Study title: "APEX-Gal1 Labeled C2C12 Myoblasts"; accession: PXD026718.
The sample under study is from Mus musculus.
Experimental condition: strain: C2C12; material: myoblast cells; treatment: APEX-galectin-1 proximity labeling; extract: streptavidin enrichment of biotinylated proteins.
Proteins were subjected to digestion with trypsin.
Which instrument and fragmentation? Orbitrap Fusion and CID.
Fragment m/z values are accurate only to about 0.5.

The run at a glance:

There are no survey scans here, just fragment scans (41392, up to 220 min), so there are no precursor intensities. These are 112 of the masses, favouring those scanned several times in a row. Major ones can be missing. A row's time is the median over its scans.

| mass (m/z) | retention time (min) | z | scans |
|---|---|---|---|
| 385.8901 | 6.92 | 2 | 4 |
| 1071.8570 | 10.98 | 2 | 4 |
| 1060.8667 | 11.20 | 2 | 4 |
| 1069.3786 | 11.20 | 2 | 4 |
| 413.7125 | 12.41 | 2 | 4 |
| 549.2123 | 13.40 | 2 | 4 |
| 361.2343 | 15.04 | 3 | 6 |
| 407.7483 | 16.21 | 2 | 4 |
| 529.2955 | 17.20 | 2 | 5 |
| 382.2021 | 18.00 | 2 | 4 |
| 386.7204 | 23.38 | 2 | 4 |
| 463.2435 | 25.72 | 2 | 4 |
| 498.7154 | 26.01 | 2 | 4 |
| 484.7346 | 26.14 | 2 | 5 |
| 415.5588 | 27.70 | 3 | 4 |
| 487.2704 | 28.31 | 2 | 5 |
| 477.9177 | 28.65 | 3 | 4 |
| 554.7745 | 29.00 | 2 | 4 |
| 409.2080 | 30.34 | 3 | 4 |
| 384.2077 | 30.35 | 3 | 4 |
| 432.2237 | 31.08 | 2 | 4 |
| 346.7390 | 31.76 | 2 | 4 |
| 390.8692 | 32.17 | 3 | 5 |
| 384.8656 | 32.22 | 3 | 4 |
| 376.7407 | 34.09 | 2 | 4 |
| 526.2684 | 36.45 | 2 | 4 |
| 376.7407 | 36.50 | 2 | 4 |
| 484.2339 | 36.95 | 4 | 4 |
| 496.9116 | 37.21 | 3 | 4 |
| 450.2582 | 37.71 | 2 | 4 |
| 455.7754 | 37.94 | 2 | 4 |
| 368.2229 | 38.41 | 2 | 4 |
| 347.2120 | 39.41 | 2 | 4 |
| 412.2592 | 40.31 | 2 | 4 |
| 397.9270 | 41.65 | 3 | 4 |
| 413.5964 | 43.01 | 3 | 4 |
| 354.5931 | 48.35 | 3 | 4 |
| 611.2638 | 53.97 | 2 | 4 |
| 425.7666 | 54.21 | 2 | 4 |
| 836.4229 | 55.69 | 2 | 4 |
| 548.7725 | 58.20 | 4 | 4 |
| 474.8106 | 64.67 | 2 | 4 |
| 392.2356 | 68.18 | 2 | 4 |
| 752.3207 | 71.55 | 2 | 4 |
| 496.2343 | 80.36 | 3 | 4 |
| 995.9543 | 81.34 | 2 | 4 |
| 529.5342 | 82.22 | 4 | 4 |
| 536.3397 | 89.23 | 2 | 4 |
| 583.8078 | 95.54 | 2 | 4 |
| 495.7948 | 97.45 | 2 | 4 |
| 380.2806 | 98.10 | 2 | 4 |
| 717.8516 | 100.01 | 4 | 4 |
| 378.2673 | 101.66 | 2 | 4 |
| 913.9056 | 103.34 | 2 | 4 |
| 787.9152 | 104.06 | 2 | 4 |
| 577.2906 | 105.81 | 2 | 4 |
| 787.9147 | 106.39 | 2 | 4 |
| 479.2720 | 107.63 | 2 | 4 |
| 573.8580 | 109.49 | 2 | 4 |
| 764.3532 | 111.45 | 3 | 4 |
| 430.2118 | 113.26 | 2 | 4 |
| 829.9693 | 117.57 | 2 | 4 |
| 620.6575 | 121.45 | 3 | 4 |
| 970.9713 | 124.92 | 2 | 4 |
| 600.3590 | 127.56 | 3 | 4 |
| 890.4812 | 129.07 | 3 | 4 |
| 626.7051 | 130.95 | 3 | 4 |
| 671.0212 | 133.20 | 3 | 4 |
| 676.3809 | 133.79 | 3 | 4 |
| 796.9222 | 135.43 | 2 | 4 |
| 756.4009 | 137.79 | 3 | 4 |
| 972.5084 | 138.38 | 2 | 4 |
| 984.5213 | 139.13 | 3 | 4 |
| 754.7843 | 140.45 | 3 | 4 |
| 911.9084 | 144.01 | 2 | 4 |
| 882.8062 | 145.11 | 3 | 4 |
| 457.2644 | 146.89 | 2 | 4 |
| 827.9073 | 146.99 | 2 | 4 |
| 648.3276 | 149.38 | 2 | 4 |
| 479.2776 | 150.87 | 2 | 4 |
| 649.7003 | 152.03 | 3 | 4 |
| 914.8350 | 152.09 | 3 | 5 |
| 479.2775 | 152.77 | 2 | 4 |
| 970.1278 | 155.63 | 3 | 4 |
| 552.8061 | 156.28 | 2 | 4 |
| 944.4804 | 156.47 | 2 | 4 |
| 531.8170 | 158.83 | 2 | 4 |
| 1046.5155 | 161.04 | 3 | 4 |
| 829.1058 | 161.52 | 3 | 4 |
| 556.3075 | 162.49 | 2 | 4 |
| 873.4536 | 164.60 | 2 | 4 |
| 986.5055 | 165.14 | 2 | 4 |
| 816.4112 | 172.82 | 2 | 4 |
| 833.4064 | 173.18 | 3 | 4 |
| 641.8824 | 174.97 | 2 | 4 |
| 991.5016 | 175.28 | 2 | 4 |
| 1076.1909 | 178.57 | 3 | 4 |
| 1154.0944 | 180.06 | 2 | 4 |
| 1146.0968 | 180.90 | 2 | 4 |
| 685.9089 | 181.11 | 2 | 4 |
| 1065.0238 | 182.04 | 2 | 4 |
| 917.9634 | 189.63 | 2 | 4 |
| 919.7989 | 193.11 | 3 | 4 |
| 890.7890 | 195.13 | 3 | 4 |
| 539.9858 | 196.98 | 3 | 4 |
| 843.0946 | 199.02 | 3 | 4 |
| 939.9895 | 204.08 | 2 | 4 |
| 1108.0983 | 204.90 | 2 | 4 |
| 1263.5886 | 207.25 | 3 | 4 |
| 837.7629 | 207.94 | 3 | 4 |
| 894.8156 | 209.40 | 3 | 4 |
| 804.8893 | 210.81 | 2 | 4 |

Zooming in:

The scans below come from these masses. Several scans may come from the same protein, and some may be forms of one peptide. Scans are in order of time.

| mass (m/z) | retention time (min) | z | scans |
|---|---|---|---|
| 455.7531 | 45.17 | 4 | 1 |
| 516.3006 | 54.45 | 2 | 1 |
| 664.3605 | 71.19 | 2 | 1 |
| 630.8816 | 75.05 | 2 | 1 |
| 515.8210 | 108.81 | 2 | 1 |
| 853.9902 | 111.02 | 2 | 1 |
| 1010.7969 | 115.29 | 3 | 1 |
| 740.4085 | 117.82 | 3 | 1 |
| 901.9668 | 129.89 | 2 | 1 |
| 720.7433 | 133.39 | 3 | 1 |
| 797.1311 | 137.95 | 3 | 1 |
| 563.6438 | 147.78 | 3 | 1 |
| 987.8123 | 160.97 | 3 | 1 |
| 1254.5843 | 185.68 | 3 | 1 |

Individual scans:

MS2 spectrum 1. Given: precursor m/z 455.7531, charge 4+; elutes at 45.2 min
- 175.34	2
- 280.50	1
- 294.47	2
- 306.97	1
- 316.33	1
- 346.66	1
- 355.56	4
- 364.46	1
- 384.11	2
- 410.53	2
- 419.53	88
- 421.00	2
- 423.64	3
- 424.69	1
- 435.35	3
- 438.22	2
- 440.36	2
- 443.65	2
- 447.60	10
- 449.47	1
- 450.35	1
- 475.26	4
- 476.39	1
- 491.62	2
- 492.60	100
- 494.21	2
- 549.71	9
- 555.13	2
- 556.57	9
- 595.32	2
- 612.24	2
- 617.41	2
Best match: [TMT6plex]-K[TMT6plex]PSPDAGPHGQDR
Match confidence: 95%
Protein: Reticulocalbin-3 (Rcn3, Q8BH97)
Assigned peaks: b1++ at 294.47 | y6++ at 355.56 | y8++ at 419.53 | y4+ at 475.26 | y4+ isotope at 476.39 | b5++ at 492.60 | b12+++ at 549.71 | b7++ at 556.57

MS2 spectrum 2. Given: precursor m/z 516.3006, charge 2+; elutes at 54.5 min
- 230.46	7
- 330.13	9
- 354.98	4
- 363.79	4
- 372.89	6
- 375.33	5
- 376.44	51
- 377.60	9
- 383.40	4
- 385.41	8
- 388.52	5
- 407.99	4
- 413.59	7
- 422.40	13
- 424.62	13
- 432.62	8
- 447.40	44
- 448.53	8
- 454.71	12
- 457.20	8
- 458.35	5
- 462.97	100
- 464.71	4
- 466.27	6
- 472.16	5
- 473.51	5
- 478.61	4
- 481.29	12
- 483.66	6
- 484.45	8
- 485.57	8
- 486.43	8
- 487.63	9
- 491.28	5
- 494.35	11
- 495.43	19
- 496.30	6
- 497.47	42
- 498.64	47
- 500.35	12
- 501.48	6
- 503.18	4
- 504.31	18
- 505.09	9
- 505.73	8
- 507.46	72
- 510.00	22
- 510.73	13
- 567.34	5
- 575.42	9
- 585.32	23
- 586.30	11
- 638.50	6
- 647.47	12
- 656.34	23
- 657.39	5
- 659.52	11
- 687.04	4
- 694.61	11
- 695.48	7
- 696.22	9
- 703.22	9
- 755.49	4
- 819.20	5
Best match: ALAEEAAK[TMT6plex]
Match confidence: 98%
Protein: Laminin subunit gamma-1 (Lamc1, P02468)
Assigned peaks: y1+ at 376.44 | y1+ isotope at 377.60 | b4+ at 385.41 | y2+ at 447.40 | y2+ isotope at 448.53 | y3-H2O+ at 500.35 | prec-H2O++ at 507.46 | b6-H2O+ at 567.34 | b6+ at 585.32 | b6+ isotope at 586.30 | y4+ at 647.47 | b7+ at 656.34 | b7+ isotope at 657.39

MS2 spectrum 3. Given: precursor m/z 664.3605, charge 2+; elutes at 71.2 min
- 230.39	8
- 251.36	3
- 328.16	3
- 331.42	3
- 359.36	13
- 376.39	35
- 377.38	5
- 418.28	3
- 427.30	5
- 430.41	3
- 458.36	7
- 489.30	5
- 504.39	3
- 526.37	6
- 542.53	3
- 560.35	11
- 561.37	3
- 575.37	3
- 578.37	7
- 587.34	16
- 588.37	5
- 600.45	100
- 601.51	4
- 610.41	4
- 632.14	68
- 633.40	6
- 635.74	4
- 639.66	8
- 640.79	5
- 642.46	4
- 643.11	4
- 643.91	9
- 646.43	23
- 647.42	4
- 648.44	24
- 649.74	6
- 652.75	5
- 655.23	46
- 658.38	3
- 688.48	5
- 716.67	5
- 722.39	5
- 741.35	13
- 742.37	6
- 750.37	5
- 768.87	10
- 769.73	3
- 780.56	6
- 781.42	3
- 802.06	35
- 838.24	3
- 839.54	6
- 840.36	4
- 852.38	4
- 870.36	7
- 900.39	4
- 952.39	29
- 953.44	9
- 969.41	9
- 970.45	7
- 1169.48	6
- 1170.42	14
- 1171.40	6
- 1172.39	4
Best match: [TMT6plex]-EVEYSDK[TMT6plex]
Match confidence: 95%
Protein: Ephrin type-B receptor 4 (Ephb4, P54761)
Assigned peaks: b1+ at 359.36 | y1+ at 376.39 | y1+ isotope at 377.38 | a2+ at 430.41 | b2+ at 458.36 | y3-H2O+ at 560.35 | y3+ at 578.37 | b3+ at 587.34 | b3+ isotope at 588.37 | prec-H2O++ at 655.23 | a4+ at 722.39 | y4+ at 741.35 | y4+ isotope at 742.37 | b4+ at 750.37 | y5-H2O+ at 852.38 | y5+ at 870.36 | b6+ at 952.39 | b6+ isotope at 953.44 | y6+ at 969.41

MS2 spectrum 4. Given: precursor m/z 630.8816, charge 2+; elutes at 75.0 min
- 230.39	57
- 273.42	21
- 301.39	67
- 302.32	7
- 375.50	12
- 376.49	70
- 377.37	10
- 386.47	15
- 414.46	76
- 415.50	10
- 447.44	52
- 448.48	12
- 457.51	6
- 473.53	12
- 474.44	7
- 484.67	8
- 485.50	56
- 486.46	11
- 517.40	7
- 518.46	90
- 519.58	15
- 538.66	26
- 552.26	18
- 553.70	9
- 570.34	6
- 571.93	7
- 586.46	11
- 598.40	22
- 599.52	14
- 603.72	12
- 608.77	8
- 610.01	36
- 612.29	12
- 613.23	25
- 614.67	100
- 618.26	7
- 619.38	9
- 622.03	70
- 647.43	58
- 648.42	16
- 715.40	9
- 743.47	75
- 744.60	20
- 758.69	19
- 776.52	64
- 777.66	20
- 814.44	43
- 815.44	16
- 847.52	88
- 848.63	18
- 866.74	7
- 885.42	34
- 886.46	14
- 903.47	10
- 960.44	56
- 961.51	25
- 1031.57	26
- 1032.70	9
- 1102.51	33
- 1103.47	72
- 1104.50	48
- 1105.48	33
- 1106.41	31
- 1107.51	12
Relative to scan 2, the neutral mass is about 229.16 Da heavier. Recurring here: scan 2's y1+, y2+ and y4+. Moved by the same mass: that scan's b6+ to 814.44, b7+ to 885.42.
Best match: [TMT6plex]-ALAEEAAK[TMT6plex]
Match confidence: 99%
Protein: Laminin subunit gamma-1 (Lamc1, P02468)
Assigned peaks: a1+ at 273.42 | b1+ at 301.39 | y1+ at 376.49 | y1+ isotope at 377.37 | a2+ at 386.47 | b2+ at 414.46 | b2+ isotope at 415.50 | y2+ at 447.44 | y2+ isotope at 448.48 | a3+ at 457.51 | b3+ at 485.50 | b3+ isotope at 486.46 | y3+ at 518.46 | y3+ isotope at 519.58 | prec-H2O++ at 622.03 | y4+ at 647.43 | y4+ isotope at 648.42 | b5+ at 743.47 | b5+ isotope at 744.60 | y5+ at 776.52 | y5+ isotope at 777.66 | b6+ at 814.44 | b6+ isotope at 815.44 | y6+ at 847.52 | y6+ isotope at 848.63 | b7+ at 885.42 | b7+ isotope at 886.46 | y7+ at 960.44 | y7+ isotope at 961.51

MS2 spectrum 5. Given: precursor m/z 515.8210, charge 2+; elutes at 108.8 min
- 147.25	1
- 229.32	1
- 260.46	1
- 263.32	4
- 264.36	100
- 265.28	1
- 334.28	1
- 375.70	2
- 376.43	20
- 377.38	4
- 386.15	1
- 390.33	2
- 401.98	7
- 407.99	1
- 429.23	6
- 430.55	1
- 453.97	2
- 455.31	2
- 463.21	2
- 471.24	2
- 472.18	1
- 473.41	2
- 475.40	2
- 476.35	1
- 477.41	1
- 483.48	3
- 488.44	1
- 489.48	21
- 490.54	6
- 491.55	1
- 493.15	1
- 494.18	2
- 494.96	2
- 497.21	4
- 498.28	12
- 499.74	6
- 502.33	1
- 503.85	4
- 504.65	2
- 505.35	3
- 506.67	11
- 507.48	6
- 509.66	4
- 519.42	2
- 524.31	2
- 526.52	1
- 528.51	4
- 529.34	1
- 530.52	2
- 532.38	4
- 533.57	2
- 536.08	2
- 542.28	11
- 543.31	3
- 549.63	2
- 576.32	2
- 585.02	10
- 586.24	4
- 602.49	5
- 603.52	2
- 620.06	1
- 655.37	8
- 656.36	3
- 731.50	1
Best match: DIAEIIK[TMT6plex]
Match confidence: 95%
Protein: Laminin subunit gamma-1 (Lamc1, P02468)
Assigned peaks: y1+ at 376.43 | y1+ isotope at 377.38 | y5++ at 401.98 | b4+ at 429.23 | y2+ at 489.48 | y2+ isotope at 490.54 | prec-H2O++ at 506.67 | b5+ at 542.28 | b5+ isotope at 543.31 | y3+ at 602.49 | y3+ isotope at 603.52 | b6+ at 655.37 | b6+ isotope at 656.36

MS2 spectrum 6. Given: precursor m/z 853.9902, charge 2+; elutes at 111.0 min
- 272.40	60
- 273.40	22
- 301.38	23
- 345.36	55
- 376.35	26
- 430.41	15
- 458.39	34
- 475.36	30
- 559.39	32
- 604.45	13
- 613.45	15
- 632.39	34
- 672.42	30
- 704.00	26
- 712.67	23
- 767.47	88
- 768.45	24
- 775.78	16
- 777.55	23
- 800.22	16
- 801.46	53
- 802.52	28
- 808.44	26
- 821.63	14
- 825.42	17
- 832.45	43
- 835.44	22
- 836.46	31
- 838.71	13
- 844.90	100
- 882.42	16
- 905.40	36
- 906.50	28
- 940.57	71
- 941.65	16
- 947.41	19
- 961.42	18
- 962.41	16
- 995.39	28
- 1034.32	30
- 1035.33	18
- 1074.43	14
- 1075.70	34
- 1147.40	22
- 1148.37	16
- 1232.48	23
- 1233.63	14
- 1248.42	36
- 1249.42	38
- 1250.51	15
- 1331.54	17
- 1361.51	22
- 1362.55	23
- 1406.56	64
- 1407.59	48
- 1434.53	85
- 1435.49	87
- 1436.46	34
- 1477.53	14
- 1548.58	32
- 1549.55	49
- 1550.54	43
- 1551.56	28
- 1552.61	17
Best match: [TMT6plex]-APSGAVLDYEVK[TMT6plex]
Match confidence: 99%
Protein: Ephrin type-B receptor 4 (Ephb4, P54761)
Assigned peaks: b1+ at 301.38 | y1+ at 376.35 | y2+ at 475.36 | y3+ at 604.45 | b5+ at 613.45 | y11++ at 704.00 | b6+ at 712.67 | y4+ at 767.47 | y4+ isotope at 768.45 | b7+ at 825.42 | prec-H2O++ at 844.90 | y5+ at 882.42 | b8+ at 940.57 | b8+ isotope at 941.65 | y6+ at 995.39 | b10+ at 1232.48 | b10+ isotope at 1233.63 | b11+ at 1331.54 | y11+ at 1406.56 | y11+ isotope at 1407.59

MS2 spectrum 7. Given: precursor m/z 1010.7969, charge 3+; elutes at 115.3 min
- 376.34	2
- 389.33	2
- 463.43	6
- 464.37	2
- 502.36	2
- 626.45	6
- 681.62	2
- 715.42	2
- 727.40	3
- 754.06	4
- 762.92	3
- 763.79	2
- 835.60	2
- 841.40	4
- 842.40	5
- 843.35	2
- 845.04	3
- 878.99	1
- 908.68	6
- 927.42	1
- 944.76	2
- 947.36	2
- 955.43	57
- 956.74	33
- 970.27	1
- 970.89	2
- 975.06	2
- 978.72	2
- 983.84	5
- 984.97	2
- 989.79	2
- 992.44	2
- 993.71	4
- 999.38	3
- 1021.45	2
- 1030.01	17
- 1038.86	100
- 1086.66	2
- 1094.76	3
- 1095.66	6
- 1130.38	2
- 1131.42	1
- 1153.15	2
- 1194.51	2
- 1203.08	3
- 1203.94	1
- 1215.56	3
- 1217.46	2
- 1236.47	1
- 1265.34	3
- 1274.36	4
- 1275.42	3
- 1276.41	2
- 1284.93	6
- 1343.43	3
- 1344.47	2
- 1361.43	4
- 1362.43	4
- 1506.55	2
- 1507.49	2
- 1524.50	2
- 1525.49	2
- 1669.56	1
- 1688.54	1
Best match: TREDGPWIPYQYYSGSC[Carbamidomethyl]ENTYSK[TMT6plex]
Match confidence: 99%
Protein: Laminin subunit gamma-1 (Lamc1, P02468)
Assigned peaks: y2+ at 463.43 | y2+ isotope at 464.37 | y3+ at 626.45 | y4+ at 727.40 | y11++ at 762.92 | y5+ at 841.40 | b7+ at 842.40 | b7+ isotope at 843.35 | y13++ at 908.68 | b8+ at 955.43 | y14++ at 989.79 | y15++ at 1038.86 | b20++ at 1203.08 | b10+ at 1215.56 | y19++ at 1265.34 | y10+ at 1361.43 | y10+ isotope at 1362.43

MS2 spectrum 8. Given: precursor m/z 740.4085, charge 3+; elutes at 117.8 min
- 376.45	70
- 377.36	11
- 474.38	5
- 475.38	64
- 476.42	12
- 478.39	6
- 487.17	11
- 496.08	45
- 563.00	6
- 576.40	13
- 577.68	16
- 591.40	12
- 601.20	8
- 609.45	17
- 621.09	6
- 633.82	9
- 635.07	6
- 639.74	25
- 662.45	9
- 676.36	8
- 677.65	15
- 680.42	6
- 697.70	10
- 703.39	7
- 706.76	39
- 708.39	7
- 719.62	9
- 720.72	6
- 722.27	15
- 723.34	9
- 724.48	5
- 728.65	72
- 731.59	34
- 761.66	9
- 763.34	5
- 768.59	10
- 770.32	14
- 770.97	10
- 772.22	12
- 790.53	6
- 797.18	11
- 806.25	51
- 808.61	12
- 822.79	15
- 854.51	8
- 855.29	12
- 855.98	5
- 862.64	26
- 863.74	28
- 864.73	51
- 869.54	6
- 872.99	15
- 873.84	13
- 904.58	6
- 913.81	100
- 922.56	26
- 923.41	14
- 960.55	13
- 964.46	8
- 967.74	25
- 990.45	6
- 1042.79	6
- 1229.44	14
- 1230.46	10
Best match: VSVPLIAQGNSYPSETTVK[TMT6plex]
Match confidence: 99%
Protein: Laminin subunit gamma-1 (Lamc1, P02468)
Assigned peaks: y1+ at 376.45 | y1+ isotope at 377.36 | y2+ at 475.38 | y2+ isotope at 476.42 | b5-H2O+ at 478.39 | y7++ or b5+ at 496.08 | y3+ at 576.40 | b6-H2O+ at 591.40 | b6+ at 609.45 | y9++ at 621.09 | b7-H2O+ at 662.45 | y4+ or y10++ at 677.65 | b7+ at 680.42 | y11++ at 706.76 | y12++ at 770.32 | b15++ at 772.22 | b8-H2O+ at 790.53 | y13++ at 806.25 | b8+ at 808.61 | b16++ at 822.79 | y14++ at 862.64 | b17++ at 872.99 | b18-H2O++ at 913.81 | b18++ at 922.56 | y16++ at 967.74 | y7+ at 990.45

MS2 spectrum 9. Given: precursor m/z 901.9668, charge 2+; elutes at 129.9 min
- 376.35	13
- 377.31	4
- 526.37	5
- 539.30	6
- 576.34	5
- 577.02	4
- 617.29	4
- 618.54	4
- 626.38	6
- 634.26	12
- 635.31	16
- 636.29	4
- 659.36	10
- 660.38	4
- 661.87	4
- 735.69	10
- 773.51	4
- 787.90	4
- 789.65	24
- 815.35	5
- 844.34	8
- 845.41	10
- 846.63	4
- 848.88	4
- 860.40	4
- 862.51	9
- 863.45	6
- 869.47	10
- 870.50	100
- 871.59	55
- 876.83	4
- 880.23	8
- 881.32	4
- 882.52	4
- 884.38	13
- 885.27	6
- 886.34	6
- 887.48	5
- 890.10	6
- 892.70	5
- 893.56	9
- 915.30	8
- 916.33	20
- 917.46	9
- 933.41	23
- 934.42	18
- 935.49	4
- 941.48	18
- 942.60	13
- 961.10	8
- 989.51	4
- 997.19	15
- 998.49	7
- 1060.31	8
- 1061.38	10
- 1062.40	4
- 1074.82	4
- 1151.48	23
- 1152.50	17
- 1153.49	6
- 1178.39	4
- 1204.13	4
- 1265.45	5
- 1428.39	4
Best match: EGFFGNPLAPNPADK[TMT6plex]
Match confidence: 99%
Protein: Laminin subunit gamma-1 (Lamc1, P02468)
Assigned peaks: y1+ at 376.35 | y1+ isotope at 377.31 | y9++ at 576.34 | b6-H2O+ at 634.26 | b6-NH3+ at 635.31 | b6-NH3+ isotope at 636.29 | y4+ at 659.36 | y4+ isotope at 660.38 | y11++ at 661.87 | y12++ at 735.69 | y5+ at 773.51 | b8-H2O+ at 844.34 | b8-NH3+ at 845.41 | b8+ at 862.51 | b8+ isotope at 863.45 | y6+ at 870.50 | y6+ isotope at 871.59 | b9-NH3+ at 916.33 | b9-NH3+ isotope at 917.46 | b9+ at 933.41 | y7+ at 941.48 | y7+ isotope at 942.60

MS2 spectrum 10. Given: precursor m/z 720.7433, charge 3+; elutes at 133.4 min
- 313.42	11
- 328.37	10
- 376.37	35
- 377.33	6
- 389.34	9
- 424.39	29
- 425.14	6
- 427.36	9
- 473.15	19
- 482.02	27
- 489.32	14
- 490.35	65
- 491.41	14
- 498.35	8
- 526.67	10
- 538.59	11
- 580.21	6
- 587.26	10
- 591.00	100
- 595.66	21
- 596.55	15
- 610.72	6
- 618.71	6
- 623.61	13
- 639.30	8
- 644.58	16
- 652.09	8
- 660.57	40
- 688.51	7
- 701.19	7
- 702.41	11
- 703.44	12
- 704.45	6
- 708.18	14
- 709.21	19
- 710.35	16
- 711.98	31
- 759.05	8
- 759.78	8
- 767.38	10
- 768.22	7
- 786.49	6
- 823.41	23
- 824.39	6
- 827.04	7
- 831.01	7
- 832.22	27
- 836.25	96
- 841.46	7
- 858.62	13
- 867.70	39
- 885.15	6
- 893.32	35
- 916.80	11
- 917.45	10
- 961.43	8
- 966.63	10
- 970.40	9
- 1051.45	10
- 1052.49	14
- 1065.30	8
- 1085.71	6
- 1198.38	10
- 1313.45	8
Best match: DIVVAETLEDLDK[TMT6plex]NK[TMT6plex]
Match confidence: 99%
Protein: Reticulocalbin-3 (Rcn3, Q8BH97)
Assigned peaks: b3+ at 328.37 | y1+ at 376.37 | y1+ isotope at 377.33 | y3++ at 424.39 | b4+ at 427.36 | y4++ at 482.02 | y2+ at 490.35 | y2+ isotope at 491.41 | b5+ at 498.35 | y5++ at 538.59 | b11-H2O++ at 591.00 | y7++ at 660.57 | y9++ at 767.38 | b13-H2O++ at 827.04 | y10++ at 832.22 | b13++ at 836.25 | b8+ at 841.46 | y11-H2O++ at 858.62 | y11++ at 867.70 | b14++ at 893.32 | y12++ at 917.45 | y13++ at 966.63 | b9+ at 970.40 | b10+ at 1085.71 | b12+ at 1313.45

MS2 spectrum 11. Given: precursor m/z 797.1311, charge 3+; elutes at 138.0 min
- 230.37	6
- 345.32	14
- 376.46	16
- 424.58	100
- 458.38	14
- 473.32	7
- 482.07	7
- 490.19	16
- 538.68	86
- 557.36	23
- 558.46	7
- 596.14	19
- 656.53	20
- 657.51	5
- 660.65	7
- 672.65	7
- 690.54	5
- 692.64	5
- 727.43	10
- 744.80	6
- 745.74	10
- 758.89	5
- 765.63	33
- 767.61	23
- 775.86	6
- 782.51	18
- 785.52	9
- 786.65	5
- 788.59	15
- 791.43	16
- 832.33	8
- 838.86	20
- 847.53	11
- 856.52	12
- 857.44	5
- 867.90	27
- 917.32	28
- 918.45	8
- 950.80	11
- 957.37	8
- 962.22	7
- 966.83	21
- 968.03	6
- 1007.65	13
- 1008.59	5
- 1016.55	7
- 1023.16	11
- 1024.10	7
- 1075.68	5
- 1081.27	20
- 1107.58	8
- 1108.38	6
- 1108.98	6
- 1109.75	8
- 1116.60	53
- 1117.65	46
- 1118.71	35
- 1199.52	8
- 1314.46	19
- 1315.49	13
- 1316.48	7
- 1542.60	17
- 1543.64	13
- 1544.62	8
Compared with scan 10, the neutral mass is about 229.16 Da heavier. Recurring here: scan 10's y4++, y5++, y7++, y9++, y10++, y11++, y12++ and y13++. Shifted by that mass, divided by the ion's charge: that scan's b3+ to 557.36, b4+ to 656.53, b5+ to 727.43, b9+ to 1199.52, b13++ to 950.80.
Best match: [TMT6plex]-DIVVAETLEDLDK[TMT6plex]NK[TMT6plex]
Match confidence: 99%
Protein: Reticulocalbin-3 (Rcn3, Q8BH97)
Assigned peaks: b1+ at 345.32 | y1+ at 376.46 | y3++ at 424.58 | b2+ at 458.38 | y2-NH3+ at 473.32 | y4++ at 482.07 | y2+ at 490.19 | y5++ at 538.68 | b3+ at 557.36 | b3+ isotope at 558.46 | y6++ at 596.14 | b4+ at 656.53 | b4+ isotope at 657.51 | y7++ at 660.65 | b5+ at 727.43 | y9++ at 767.61 | prec-H2O+++ at 791.43 | y10++ at 832.33 | y3+ at 847.53 | b6+ at 856.52 | b6+ isotope at 857.44 | y11++ at 867.90 | y12++ at 917.32 | b13++ at 950.80 | y13++ at 966.83 | b14++ at 1007.65 | y14++ at 1023.16 | y5+ at 1075.68 | b9+ at 1199.52

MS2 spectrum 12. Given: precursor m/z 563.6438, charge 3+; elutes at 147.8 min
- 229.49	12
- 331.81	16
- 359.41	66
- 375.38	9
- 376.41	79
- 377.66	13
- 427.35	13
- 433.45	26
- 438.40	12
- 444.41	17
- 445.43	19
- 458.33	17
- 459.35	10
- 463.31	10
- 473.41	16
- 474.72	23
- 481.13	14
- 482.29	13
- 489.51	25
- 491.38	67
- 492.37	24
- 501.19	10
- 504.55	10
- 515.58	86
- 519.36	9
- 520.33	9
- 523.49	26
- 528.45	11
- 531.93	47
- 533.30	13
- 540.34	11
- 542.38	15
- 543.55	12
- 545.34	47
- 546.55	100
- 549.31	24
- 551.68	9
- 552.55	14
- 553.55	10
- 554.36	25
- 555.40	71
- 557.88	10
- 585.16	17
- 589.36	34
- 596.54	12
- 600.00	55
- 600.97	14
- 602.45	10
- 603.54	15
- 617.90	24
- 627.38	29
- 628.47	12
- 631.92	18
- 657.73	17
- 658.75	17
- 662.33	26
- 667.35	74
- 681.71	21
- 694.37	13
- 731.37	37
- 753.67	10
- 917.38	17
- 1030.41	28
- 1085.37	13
Against scan 10, this peptide measures about 471.30 Da lighter. The peaks in common include that scan's b4+ and y1+. Shifted by that mass, divided by the ion's charge: scan 10's b14++ to 657.73 (b12++ here), y9++ to 531.93 (y7++ here), y10++ to 596.54 (y8++ here), y11++ to 631.92 (y9++ here), y12++ to 681.71 (y10++ here).
Best match: DIVVAETLEDLDK[TMT6plex]
Match confidence: 99%
Protein: Reticulocalbin-3 (Rcn3, Q8BH97)
Assigned peaks: y1+ at 376.41 | b4+ at 427.35 | y2+ at 491.38 | y2+ isotope at 492.37 | y7++ at 531.93 | prec-H2O+++ at 557.88 | y8++ at 596.54 | b11++ at 600.00 | b6+ at 627.38 | b6+ isotope at 628.47 | y9++ at 631.92 | b12++ at 657.73 | y10++ at 681.71 | y11++ at 731.37

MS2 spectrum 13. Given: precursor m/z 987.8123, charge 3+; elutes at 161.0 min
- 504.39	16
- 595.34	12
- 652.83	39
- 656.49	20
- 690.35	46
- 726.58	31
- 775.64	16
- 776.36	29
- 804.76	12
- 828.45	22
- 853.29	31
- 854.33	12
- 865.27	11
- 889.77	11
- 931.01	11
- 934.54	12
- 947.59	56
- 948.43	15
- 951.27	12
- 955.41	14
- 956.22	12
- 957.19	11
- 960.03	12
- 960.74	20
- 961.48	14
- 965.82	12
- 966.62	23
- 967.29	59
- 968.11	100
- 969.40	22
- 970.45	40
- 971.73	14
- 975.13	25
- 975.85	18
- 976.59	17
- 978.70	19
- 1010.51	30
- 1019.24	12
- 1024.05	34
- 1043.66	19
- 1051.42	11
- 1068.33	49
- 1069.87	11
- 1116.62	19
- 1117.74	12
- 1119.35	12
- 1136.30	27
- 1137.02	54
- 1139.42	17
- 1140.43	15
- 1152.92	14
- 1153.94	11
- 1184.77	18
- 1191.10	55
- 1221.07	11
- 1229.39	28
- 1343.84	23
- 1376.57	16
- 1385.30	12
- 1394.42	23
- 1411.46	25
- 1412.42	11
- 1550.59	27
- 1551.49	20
Best match: [TMT6plex]-AEILSNWNM[Oxidation]FVGSQATNYGEDLTR
Match confidence: 90%
Protein: Reticulocalbin-3 (Rcn3, Q8BH97)
Assigned peaks: b9++ at 652.83 | y6+ at 690.35 | b12++ at 804.76 | y7+ at 853.29 | y7+ isotope at 854.33 | b15++ at 947.59 | y17++ at 960.03 | y8+ at 967.29 | y9+ at 1068.33 | b18++ at 1137.02 | y10+ at 1139.42 | b20++ at 1229.39 | b22++ at 1343.84 | y13+ at 1411.46 | y13+ isotope at 1412.42 | b11+ at 1550.59 | b11+ isotope at 1551.49

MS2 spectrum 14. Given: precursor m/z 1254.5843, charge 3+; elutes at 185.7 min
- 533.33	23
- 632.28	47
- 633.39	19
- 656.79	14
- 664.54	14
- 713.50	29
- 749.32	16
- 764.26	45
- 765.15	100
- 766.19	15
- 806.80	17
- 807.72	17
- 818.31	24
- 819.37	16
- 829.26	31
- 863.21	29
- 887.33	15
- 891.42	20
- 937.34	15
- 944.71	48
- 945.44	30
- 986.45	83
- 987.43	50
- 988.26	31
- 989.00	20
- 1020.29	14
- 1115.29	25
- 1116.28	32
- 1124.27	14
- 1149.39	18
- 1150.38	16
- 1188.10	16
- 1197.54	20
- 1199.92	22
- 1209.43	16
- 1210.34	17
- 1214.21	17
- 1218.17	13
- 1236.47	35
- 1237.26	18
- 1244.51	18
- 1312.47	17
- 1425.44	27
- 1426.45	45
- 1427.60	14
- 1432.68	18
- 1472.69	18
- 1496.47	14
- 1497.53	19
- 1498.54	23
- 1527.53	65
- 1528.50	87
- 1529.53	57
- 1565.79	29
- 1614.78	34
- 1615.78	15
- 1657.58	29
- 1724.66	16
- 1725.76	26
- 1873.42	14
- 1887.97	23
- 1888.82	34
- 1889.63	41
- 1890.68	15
Best match: [TMT6plex]-DGYVQVEEYIADLYSEEPGEEEPAWVQTER with an M+2 precursor
Match confidence: 98%
Protein: Reticulocalbin-3 (Rcn3, Q8BH97)
Assigned peaks: y4+ at 533.33 | y5+ at 632.28 | y5+ isotope at 633.39 | b9++ at 656.79 | y13++ or a5+ at 764.26 | y6+ at 818.31 | b6+ at 891.42 | y16++ at 937.34 | y8+ at 986.45 | y8+ isotope at 987.43 | b7+ at 1020.29 | y9+ at 1115.29 | b8+ at 1149.39 | b8+ isotope at 1150.38 | y10+ at 1244.51 | b9+ at 1312.47 | b10+ at 1425.44 | b11+ at 1496.47 | y13+ at 1527.53 | b13+ at 1724.66

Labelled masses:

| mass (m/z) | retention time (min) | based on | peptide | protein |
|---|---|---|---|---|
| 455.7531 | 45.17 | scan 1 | [TMT6plex]-K[TMT6plex]PSPDAGPHGQDR | Rcn3 |
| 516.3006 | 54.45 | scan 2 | ALAEEAAK[TMT6plex] | Lamc1 |
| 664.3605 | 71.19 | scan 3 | [TMT6plex]-EVEYSDK[TMT6plex] | Ephb4 |
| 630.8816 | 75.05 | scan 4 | [TMT6plex]-ALAEEAAK[TMT6plex] | Lamc1 |
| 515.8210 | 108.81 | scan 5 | DIAEIIK[TMT6plex] | Lamc1 |
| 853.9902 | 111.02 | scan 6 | [TMT6plex]-APSGAVLDYEVK[TMT6plex] | Ephb4 |
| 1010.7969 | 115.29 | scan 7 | TREDGPWIPYQYYSGSC[Carbamidomethyl]ENTYSK[TMT6plex] | Lamc1 |
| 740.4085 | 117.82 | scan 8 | VSVPLIAQGNSYPSETTVK[TMT6plex] | Lamc1 |
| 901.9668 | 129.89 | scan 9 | EGFFGNPLAPNPADK[TMT6plex] | Lamc1 |
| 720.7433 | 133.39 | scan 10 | DIVVAETLEDLDK[TMT6plex]NK[TMT6plex] | Rcn3 |
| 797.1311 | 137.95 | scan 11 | [TMT6plex]-DIVVAETLEDLDK[TMT6plex]NK[TMT6plex] | Rcn3 |
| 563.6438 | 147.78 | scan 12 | DIVVAETLEDLDK[TMT6plex] | Rcn3 |
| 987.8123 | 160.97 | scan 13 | [TMT6plex]-AEILSNWNM[Oxidation]FVGSQATNYGEDLTR | Rcn3 |
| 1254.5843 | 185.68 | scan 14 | [TMT6plex]-DGYVQVEEYIADLYSEEPGEEEPAWVQTER with an M+2 precursor | Rcn3 |

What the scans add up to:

- Scans 1, 10, 11, 12, 13 and 14: 5 peptides of Reticulocalbin-3 (Rcn3, Q8BH97). These scans cover residues 21-33, 202-246 and 300-323 of its 328 residues.
- Scans 2, 4, 5, 7, 8 and 9: 5 peptides of Laminin subunit gamma-1 (Lamc1, P02468). These scans cover residues 164-186, 602-620, 864-878, 1345-1352 and 1576-1582 of its 1607 residues.
- Scans 3 and 6: 2 peptides of Ephrin type-B receptor 4 (Ephb4, P54761). These scans cover residues 459-470 and 571-577 of its 987 residues.